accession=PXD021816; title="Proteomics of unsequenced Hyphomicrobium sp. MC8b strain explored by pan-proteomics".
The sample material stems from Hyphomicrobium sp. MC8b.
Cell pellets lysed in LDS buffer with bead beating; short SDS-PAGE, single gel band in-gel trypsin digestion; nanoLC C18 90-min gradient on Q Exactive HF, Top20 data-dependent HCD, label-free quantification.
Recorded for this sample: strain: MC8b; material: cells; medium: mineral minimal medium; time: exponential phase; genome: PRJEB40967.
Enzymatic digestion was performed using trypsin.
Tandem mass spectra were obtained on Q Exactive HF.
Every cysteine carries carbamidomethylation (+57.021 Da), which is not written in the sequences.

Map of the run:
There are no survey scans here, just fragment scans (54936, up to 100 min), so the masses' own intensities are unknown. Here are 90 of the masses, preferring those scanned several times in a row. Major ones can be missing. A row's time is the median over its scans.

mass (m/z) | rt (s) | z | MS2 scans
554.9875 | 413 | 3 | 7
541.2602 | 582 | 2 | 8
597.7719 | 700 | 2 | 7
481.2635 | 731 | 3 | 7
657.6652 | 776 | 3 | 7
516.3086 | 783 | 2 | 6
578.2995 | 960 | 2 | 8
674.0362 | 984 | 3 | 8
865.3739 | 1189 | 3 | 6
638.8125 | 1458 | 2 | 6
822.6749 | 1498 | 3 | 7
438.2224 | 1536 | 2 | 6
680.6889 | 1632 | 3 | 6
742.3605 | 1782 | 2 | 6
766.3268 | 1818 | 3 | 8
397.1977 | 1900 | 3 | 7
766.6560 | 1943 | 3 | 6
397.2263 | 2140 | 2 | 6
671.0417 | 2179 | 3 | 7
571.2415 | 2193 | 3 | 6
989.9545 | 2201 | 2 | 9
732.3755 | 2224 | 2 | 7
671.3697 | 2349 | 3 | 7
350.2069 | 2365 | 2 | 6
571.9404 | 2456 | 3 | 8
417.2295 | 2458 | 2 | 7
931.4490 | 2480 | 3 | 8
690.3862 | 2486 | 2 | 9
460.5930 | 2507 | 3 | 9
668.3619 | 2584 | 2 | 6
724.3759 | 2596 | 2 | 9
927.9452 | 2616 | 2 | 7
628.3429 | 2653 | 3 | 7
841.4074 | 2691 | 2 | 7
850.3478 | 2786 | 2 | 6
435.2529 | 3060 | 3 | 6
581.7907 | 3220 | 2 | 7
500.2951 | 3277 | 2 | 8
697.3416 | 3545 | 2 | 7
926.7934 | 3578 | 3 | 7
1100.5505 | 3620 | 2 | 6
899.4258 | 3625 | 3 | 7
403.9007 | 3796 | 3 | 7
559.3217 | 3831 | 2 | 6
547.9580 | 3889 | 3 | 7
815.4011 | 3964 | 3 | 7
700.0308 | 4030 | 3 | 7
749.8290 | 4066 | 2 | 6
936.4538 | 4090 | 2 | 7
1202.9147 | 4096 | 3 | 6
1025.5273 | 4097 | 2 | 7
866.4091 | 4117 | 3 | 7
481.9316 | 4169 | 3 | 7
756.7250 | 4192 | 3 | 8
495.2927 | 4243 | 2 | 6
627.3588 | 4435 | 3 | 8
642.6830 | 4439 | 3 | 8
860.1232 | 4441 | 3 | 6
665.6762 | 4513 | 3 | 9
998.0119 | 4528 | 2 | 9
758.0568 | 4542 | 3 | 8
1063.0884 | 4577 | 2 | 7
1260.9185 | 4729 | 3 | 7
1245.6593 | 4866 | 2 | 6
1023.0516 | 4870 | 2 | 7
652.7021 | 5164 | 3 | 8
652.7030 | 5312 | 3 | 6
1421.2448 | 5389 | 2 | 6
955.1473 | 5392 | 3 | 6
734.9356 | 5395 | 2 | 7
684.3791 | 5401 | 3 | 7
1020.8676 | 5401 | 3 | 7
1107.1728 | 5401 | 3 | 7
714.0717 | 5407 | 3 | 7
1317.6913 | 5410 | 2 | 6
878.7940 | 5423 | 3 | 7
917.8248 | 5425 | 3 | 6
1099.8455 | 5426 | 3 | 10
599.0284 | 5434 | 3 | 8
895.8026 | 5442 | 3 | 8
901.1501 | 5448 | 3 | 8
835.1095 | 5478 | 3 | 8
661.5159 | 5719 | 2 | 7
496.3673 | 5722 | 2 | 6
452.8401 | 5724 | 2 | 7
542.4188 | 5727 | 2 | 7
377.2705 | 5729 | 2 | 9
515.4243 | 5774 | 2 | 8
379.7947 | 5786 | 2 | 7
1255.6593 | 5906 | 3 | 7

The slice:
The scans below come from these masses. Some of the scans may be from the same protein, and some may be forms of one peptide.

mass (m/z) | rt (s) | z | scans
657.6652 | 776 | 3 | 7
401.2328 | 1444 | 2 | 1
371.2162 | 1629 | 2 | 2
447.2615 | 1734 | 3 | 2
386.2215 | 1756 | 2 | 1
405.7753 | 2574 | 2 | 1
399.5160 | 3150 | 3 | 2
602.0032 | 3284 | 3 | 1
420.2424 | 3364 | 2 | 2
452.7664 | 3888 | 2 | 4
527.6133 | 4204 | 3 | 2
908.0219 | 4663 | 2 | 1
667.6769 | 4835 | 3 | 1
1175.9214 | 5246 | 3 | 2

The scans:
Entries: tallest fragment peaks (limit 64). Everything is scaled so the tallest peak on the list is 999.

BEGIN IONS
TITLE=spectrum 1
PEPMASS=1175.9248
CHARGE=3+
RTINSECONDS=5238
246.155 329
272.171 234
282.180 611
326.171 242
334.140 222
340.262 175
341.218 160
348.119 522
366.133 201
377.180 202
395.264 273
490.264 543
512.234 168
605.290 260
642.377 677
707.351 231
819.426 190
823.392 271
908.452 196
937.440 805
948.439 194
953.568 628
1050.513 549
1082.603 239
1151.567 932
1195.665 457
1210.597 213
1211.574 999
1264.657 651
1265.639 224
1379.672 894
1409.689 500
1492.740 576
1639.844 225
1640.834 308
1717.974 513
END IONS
Peptide: GEGGSAPAILVAQKGEGEYAFLDLTLNAFDLSDR isolated at M+1 (prob. 85%)
Assignments: 377.180 y3 +SDR, 490.264 y4 +L, 605.290 y5 +D, 823.392 y7 +AF, 937.440 y8 +N, 1050.513 y9 +L, 1151.567 y10 +T, 1264.657 y11 +L, 1379.672 y12 +D, 1492.740 y13 +L, 1639.844 y14 +F, 282.180 int PAI, 334.140 int AFD, 395.264 int PAIL, 1640.834 y14 isotope

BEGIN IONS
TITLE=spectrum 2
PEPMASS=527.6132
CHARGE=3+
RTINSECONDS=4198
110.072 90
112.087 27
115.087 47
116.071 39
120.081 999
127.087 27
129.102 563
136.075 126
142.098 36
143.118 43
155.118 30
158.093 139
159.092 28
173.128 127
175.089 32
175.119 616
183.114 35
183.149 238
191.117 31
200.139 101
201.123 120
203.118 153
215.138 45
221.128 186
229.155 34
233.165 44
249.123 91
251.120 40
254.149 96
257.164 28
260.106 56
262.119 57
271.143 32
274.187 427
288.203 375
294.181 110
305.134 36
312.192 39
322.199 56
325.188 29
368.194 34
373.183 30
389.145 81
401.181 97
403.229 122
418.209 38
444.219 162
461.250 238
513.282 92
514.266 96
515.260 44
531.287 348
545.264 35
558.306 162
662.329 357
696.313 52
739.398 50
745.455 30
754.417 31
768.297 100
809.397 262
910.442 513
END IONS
Peptide: AKFNPITFMQEVR (prob. 99%)
Assignments: 175.119 y1 +R, 274.187 y2 +V, 403.229 y3 +E, 531.287 y4 +Q, 662.329 y5 +M, 809.397 y6 +F, 910.442 y7 +T, 200.139 b2 +AK, 461.250 b4 +FN, 558.306 b5 +P, 158.093 y1-NH3, 257.164 y2-NH3, 513.282 y4-H2O, 514.266 y4-NH3, 183.114 b2-NH3, 444.219 b4-NH3, 271.143 b5-NH3^2+, 754.417 b7-H2O, 215.138 int IT, 221.128 int TF-CO, 249.123 int TF, 260.106 int MQ, 262.119 int FN, 294.181 int PIT-H2O, 312.192 int PIT, 325.188 int NPI, 389.145 int MQE, 112.087 immonium R-NH3, 120.081 immonium F

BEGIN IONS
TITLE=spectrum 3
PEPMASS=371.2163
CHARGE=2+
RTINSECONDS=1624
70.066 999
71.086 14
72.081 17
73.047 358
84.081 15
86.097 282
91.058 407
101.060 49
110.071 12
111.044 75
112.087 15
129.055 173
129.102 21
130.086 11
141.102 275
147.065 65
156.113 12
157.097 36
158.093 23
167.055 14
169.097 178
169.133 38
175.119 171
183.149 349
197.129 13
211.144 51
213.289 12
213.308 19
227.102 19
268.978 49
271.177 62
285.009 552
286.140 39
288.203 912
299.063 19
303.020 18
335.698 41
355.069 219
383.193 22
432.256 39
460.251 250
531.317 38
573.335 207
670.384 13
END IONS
Peptide: APIGDLR (prob. 85%)
Assignments: 175.119 y1 +R, 288.203 y2 +L, 460.251 y4 +GD, 573.335 y5 +I, 670.384 y6 +P, 335.698 y6^2+, 169.097 b2 +AP, 158.093 y1-NH3, 271.177 y2-NH3, 141.102 a2, 183.149 int PI-CO, 211.144 int PI, 286.140 int IGD, 383.193 int PIGD, 70.066 immonium P, 86.097 immonium L/I, 112.087 immonium R-NH3

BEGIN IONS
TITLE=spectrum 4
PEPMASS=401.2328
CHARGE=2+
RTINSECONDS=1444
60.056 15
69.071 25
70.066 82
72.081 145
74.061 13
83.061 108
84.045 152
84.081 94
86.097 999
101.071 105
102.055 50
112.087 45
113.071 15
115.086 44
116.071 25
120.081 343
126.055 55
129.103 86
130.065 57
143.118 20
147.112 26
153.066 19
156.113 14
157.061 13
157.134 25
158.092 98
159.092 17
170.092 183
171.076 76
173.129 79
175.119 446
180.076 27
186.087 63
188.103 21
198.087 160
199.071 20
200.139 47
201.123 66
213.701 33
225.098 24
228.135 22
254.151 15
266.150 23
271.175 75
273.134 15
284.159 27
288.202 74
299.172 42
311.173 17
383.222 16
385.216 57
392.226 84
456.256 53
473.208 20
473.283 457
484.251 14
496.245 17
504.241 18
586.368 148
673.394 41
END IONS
Peptide: TNINAIR (prob. 65%)
Assignments: 175.119 y1 +R, 288.202 y2 +I, 473.283 y4 +NA, 586.368 y5 +I, 158.092 y1-NH3, 271.175 y2-NH3, 456.256 y4-NH3, 198.087 b2-H2O, 199.071 b2-NH3, 311.173 b3-H2O, 496.245 b5-H2O, 74.061 a1, 188.103 a2, 392.226 prec-H2O^2+, 186.087 int NA, 200.139 int NI-CO, 228.135 int NI, 299.172 int INA, 86.097 immonium L/I, 112.087 immonium R-NH3

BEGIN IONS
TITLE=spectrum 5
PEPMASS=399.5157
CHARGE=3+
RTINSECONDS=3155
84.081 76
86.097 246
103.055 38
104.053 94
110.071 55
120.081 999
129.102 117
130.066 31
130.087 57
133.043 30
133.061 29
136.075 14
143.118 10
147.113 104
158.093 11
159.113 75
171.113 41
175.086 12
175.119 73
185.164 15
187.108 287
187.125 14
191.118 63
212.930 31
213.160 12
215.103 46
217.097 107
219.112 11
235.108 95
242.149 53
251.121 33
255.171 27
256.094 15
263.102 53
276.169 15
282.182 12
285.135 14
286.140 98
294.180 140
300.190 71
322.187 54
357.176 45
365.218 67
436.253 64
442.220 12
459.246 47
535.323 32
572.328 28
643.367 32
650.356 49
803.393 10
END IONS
Peptide: MFDCALHFR (prob. 99%)
Assignments: 175.119 y1 +R, 322.187 y2 +F, 459.246 y3 +H, 572.328 y4 +L, 643.367 y5 +A, 803.393 y6 +C, 158.093 y1-NH3, 442.220 y3-NH3, 251.121 a2, 235.108 int FD-CO, 263.102 int FD, 285.135 int HF, 86.097 immonium L/I, 104.053 immonium M, 110.071 immonium H, 120.081 immonium F, 133.043 immonium C(cam)

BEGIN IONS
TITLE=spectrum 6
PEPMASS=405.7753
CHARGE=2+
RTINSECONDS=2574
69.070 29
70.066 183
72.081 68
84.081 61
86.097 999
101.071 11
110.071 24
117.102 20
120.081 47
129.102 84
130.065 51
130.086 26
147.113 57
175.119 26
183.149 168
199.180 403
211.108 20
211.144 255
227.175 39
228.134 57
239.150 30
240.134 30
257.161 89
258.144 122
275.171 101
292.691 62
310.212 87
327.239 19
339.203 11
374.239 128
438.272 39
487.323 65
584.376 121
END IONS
Peptide: IIPLVQK (prob. 90%)
Assignments: 147.113 y1 +K, 275.171 y2 +Q, 374.239 y3 +V, 487.323 y4 +L, 584.376 y5 +P, 292.691 y5^2+, 227.175 b2 +II, 129.102 y1-H2O, 130.086 y1-NH3, 257.161 y2-H2O, 258.144 y2-NH3, 199.180 a2, 183.149 int IP-CO, 211.144 int IP, 228.134 int VQ, 310.212 int PLV, 438.272 int PLVQ, 70.066 immonium P, 72.081 immonium V, 84.081 immonium K-NH3, 86.097 immonium L/I, 101.071 immonium Q

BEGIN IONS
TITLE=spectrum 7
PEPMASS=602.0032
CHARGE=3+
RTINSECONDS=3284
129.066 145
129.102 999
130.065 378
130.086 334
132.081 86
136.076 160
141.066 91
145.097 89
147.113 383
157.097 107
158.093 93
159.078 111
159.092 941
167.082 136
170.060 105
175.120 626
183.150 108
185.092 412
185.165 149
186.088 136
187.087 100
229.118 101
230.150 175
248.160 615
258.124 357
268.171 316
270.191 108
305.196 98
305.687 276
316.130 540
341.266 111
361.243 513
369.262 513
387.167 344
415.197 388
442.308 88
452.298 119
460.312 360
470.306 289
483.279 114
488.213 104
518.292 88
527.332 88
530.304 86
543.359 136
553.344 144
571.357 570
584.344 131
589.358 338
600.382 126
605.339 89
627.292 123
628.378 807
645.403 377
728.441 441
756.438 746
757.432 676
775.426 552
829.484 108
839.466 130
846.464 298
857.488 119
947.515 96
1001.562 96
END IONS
Peptide: unknown

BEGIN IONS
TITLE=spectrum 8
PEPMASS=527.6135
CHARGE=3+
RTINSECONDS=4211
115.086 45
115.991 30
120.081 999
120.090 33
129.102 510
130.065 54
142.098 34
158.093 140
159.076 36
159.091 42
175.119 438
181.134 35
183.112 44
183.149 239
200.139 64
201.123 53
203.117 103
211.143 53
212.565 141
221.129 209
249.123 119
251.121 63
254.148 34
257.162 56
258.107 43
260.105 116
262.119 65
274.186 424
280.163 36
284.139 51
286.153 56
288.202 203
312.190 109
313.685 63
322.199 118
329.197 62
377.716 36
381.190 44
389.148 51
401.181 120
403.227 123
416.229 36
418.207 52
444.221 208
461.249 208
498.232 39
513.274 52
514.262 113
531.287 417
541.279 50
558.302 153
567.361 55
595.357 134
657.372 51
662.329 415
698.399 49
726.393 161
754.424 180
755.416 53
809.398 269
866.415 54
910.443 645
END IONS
The same precursor as scan 2 and at about the same time. The peaks in common include that scan's b5, y1, y2, y3, y4, y5, y6 and y7.
Peptide: AKFNPITFMQEVR (prob. 99%)
Assignments: 175.119 y1 +R, 274.186 y2 +V, 403.227 y3 +E, 531.287 y4 +Q, 662.329 y5 +M, 809.398 y6 +F, 910.443 y7 +T, 200.139 b2 +AK, 461.249 b4 +FN, 558.302 b5 +P, 158.093 y1-NH3, 257.162 y2-NH3, 513.274 y4-H2O, 514.262 y4-NH3, 183.112 b2-NH3, 329.197 b3-H2O, 444.221 b4-NH3, 541.279 b5-NH3, 754.424 b7-H2O, 755.416 b7-NH3, 377.716 b7-H2O^2+, 183.149 int PI-CO, 211.143 int PI, 221.129 int TF-CO, 249.123 int TF, 258.107 int QE, 260.105 int MQ, 262.119 int FN, 312.190 int PIT, 389.148 int MQE, 120.081 immonium F

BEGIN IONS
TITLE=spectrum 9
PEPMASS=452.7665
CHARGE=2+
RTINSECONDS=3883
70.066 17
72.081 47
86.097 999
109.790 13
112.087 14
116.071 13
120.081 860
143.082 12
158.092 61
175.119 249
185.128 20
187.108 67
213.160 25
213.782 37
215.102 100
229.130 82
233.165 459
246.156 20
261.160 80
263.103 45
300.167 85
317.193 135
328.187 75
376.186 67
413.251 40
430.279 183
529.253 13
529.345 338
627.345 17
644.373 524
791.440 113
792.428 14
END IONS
Peptide: LFDVLAAR (prob. 99%)
Assignments: 175.119 y1 +R, 246.156 y2 +A, 317.193 y3 +A, 430.279 y4 +L, 529.345 y5 +V, 644.373 y6 +D, 791.440 y7 +F, 261.160 b2 +LF, 376.186 b3 +D, 158.092 y1-NH3, 229.130 y2-NH3, 300.167 y3-NH3, 413.251 y4-NH3, 627.345 y6-NH3, 233.165 a2, 143.082 int AA, 185.128 int LA, 187.108 int DV-CO, 213.160 int VL, 215.102 int DV, 263.103 int FD, 328.187 int DVL, 72.081 immonium V, 86.097 immonium L/I, 112.087 immonium R-NH3, 120.081 immonium F

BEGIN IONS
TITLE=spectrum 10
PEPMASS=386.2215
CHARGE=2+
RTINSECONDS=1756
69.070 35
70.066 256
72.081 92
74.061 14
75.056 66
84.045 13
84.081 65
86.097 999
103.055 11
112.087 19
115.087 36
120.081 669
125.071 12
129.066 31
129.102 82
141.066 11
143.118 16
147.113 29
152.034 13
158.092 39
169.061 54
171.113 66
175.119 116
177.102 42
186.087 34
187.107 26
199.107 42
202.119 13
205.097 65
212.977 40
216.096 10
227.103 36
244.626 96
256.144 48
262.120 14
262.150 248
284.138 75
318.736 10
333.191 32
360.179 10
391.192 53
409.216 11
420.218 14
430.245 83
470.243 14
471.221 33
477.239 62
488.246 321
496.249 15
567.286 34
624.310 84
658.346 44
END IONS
Peptide: LLGPESR (prob. 80%)
Assignments: 175.119 y1 +R, 262.150 y2 +S, 391.192 y3 +E, 488.246 y4 +P, 244.626 y4^2+, 658.346 y6 +LG, 158.092 y1-NH3, 471.221 y4-NH3, 143.118 int LG-CO, 171.113 int LG, 199.107 int PE-CO, 227.103 int PE, 70.066 immonium P, 84.045 immonium E-H2O, 86.097 immonium L/I, 112.087 immonium R-NH3
Looks chimeric with: FGASSRF, charge 2, m/z 386.19; its peaks: 205.097 b2, 409.216 y3, 496.249 y4, 567.286 y5, 624.310 y6

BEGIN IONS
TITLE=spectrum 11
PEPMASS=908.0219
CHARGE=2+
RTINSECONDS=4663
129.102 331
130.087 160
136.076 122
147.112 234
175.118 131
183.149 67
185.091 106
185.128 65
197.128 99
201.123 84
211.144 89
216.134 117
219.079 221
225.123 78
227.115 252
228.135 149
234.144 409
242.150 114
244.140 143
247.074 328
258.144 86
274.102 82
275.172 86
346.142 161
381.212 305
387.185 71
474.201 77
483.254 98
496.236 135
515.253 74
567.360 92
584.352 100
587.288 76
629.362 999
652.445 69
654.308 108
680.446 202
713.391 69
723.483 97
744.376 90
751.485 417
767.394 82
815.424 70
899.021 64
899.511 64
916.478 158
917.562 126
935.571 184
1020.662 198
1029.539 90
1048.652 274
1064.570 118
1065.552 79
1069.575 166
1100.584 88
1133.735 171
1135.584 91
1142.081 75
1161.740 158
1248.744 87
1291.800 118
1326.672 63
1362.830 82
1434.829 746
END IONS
Peptide: SRPLLIAPSILSADFSK (prob. 99%)
Assignments: 147.112 y1 +K, 234.144 y2 +S, 381.212 y3 +F, 496.236 y4 +D, 654.308 y6 +SA, 767.394 y7 +L, 1064.570 y10 +PSI, 1135.584 y11 +A, 244.140 b2 +SR, 567.360 b5 +PLL, 680.446 b6 +I, 751.485 b7 +A, 935.571 b9 +PS, 1048.652 b10 +I, 1161.740 b11 +L, 1248.744 b12 +S, 1434.829 b14 +AD, 129.102 y1-H2O, 130.087 y1-NH3, 216.134 y2-H2O, 227.115 b2-NH3, 917.562 b9-H2O, 652.445 a6, 723.483 a7, 1133.735 a11, 899.021 prec-H2O^2+, 899.511 prec-NH3^2+, 183.149 int PL-CO, 185.091 int PS, 185.128 int IA, 201.123 int SI, 211.144 int PL, 274.102 int SAD, 387.185 int LSAD

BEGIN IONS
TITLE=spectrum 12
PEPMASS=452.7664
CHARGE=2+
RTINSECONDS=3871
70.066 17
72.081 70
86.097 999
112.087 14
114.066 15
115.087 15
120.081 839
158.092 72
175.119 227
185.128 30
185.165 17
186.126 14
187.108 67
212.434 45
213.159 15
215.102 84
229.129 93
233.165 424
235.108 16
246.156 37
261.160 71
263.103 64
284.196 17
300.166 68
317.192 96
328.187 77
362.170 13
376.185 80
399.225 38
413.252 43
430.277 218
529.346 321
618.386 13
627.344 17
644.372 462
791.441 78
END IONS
Same precursor as scan 9 and at about the same time. The peaks in common include that scan's b3, y1, y2, y3, y4, y5, y6 and y7.
Peptide: LFDVLAAR (prob. 99%)
Assignments: 175.119 y1 +R, 246.156 y2 +A, 317.192 y3 +A, 430.277 y4 +L, 529.346 y5 +V, 644.372 y6 +D, 791.441 y7 +F, 261.160 b2 +LF, 376.185 b3 +D, 158.092 y1-NH3, 229.129 y2-NH3, 300.166 y3-NH3, 413.252 y4-NH3, 627.344 y6-NH3, 233.165 a2, 185.128 int LA, 185.165 int VL-CO, 187.108 int DV-CO, 213.159 int VL, 215.102 int DV, 235.108 int FD-CO, 263.103 int FD, 284.196 int VLA, 328.187 int DVL, 362.170 int FDV, 399.225 int DVLA, 72.081 immonium V, 86.097 immonium L/I, 112.087 immonium R-NH3, 120.081 immonium F

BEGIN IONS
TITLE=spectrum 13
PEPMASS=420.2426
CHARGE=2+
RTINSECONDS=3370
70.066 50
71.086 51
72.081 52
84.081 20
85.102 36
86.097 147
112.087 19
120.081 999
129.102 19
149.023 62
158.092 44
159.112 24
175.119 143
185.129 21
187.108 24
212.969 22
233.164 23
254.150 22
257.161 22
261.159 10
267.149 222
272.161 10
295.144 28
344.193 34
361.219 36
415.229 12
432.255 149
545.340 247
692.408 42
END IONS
Peptide: FFLASVR (prob. 99%)
Assignments: 175.119 y1 +R, 361.219 y3 +SV, 432.255 y4 +A, 545.340 y5 +L, 692.408 y6 +F, 295.144 b2 +FF, 158.092 y1-NH3, 257.161 y2-NH3, 344.193 y3-NH3, 415.229 y4-NH3, 267.149 a2, 159.112 int SV-CO, 185.129 int LA, 187.108 int SV, 233.164 int FL-CO, 254.150 int LAS-H2O, 261.159 int FL, 272.161 int LAS, 72.081 immonium V, 86.097 immonium L/I, 112.087 immonium R-NH3, 120.081 immonium F

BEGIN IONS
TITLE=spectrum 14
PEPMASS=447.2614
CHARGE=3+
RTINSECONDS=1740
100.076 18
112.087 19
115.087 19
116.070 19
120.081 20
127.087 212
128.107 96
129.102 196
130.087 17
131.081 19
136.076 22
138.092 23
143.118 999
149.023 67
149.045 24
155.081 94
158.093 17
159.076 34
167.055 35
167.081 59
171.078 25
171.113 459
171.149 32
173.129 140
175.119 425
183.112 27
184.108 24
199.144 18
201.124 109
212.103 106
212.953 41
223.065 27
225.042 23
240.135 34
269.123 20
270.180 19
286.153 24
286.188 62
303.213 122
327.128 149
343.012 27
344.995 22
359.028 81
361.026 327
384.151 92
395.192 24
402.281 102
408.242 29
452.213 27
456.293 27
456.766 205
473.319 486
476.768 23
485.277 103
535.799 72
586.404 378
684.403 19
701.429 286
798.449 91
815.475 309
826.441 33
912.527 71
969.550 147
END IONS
Peptide: AVVTGPNDIAVKR (prob. 99%)
Assignments: 175.119 y1 +R, 303.213 y2 +K, 402.281 y3 +V, 473.319 y4 +A, 586.404 y5 +I, 701.429 y6 +D, 815.475 y7 +N, 408.242 y7^2+, 912.527 y8 +P, 456.766 y8^2+, 969.550 y9 +G, 485.277 y9^2+, 535.799 y10^2+ +T, 171.113 b2 +AV, 270.180 b3 +V, 158.093 y1-NH3, 286.188 y2-NH3, 456.293 y4-NH3, 684.403 y6-NH3, 798.449 y7-NH3, 476.768 y9-NH3^2+, 143.118 a2, 127.087 int GP-CO, 131.081 int TG-CO, 155.081 int GP, 159.076 int TG, 171.149 int VV-CO, 173.129 int VT-CO, 183.112 int VT-H2O, 184.108 int PN-CO, 199.144 int VV, 201.124 int VT, 212.103 int PN, 269.123 int GPN, 327.128 int PND, 384.151 int GPND, 112.087 immonium R-NH3

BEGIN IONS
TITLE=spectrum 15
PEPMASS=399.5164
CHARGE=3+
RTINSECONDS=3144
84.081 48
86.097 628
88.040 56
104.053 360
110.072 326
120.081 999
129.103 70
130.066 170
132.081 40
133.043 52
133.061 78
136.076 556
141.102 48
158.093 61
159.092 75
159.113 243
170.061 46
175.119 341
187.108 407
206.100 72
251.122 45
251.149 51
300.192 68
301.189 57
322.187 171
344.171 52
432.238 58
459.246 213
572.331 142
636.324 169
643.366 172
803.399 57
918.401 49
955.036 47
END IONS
The same precursor as scan 5 and at about the same time. The peaks in common include scan 5's y1, y2, y3, y4, y5 and y6.
Peptide: MFDCALHFR (prob. 99%)
Assignments: 175.119 y1 +R, 322.187 y2 +F, 459.246 y3 +H, 572.331 y4 +L, 643.366 y5 +A, 803.399 y6 +C, 158.093 y1-NH3, 251.122 a2, 251.149 int LH, 86.097 immonium L/I, 88.040 immonium D, 104.053 immonium M, 110.072 immonium H, 120.081 immonium F, 133.043 immonium C(cam)

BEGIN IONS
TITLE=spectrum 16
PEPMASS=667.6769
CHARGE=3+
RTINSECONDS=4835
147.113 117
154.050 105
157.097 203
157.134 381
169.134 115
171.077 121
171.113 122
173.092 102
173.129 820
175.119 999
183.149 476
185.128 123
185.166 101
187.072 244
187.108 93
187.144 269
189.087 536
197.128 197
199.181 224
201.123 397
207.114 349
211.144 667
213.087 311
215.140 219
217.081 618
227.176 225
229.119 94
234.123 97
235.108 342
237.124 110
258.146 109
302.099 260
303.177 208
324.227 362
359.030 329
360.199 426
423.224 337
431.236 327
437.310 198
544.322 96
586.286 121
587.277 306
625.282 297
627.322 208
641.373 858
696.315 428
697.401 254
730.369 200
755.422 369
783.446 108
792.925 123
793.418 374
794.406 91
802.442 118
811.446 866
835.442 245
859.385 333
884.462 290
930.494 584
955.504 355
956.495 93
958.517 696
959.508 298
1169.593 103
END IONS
Peptide: ALDRLQNFIAYASDFEK (prob. 95%)
Assignments: 147.113 y1 +K, 423.224 y3 +FE, 625.282 y5 +SD, 696.315 y6 +A, 859.385 y7 +Y, 185.128 b2 +AL, 697.401 b6, 811.446 b7 +N, 958.517 b8 +F, 258.146 y2-H2O, 587.277 y10-NH3^2+, 956.495 y16-H2O^2+, 794.406 b7-NH3, 157.134 a2, 783.446 a7

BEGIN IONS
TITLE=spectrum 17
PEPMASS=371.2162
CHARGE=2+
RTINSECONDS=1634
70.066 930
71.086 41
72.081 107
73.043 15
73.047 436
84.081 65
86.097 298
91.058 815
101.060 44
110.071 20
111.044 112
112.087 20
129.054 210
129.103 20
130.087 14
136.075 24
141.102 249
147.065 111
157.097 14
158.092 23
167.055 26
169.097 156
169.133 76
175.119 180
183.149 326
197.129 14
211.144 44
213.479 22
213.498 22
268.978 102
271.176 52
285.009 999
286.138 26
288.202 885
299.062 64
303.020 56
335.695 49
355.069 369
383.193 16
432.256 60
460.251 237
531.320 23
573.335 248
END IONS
Same precursor as scan 3 and at about the same time. Recurring here: scan 3's b2, y1, y2, y4, y5 and y6^2+.
Peptide: APIGDLR (prob. 85%)
Assignments: 175.119 y1 +R, 288.202 y2 +L, 460.251 y4 +GD, 573.335 y5 +I, 335.695 y6^2+ +P, 169.097 b2 +AP, 158.092 y1-NH3, 271.176 y2-NH3, 141.102 a2, 183.149 int PI-CO, 211.144 int PI, 286.138 int IGD, 383.193 int PIGD, 70.066 immonium P, 86.097 immonium L/I, 112.087 immonium R-NH3

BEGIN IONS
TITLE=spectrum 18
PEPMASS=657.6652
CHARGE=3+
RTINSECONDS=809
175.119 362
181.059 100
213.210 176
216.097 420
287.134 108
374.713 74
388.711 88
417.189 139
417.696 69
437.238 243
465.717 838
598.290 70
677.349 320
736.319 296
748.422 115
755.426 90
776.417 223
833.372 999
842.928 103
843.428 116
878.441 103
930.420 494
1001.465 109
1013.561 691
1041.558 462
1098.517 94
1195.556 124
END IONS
Peptide: unassigned

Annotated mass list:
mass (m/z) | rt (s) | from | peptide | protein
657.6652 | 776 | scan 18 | unassigned | -
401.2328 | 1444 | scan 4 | TNINAIR (uncertain) | rpe, if the peptide is right
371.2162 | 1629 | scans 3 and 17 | APIGDLR | Alpha-2-macroglobulin (N0B203)
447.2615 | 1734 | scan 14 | AVVTGPNDIAVKR | Alpha-2-macroglobulin (N0B203)
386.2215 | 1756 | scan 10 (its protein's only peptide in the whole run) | LLGPESR (uncertain) | Polysaccharide biosynthesis protein (N0AZP6), if the peptide is right (rests on one peptide)
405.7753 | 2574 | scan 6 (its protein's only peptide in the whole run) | IIPLVQK | Histidine triad (HIT) family protein (A0A1I7N0R0) (rests on one peptide)
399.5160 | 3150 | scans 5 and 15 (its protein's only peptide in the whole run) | MFDCALHFR | Uncharacterized protein (A0A1I7NT69) (rests on one peptide)
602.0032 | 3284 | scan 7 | unassigned | -
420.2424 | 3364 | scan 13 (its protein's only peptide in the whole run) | FFLASVR | Crp/Fnr family transcriptional regulator (N0B7X2) (rests on one peptide)
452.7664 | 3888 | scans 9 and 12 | LFDVLAAR | -
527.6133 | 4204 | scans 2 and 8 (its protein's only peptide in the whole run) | AKFNPITFMQEVR | secE (rests on one peptide)
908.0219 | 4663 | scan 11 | SRPLLIAPSILSADFSK | rpe
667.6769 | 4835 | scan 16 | ALDRLQNFIAYASDFEK | Alpha-2-macroglobulin (N0B203)
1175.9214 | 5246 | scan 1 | GEGGSAPAILVAQKGEGEYAFLDLTLNAFDLSDR isolated at M+1 | Alpha-2-macroglobulin (N0B203)

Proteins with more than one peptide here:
- Scans 1, 3, 14, 16 and 17: 4 peptides of Alpha-2-macroglobulin (HYPDE_22753, N0B203, Hyphomicrobium denitrificans). These scans cover residues 467-500, 1210-1222, 1380-1396 and 1414-1420 of its 1780 residues.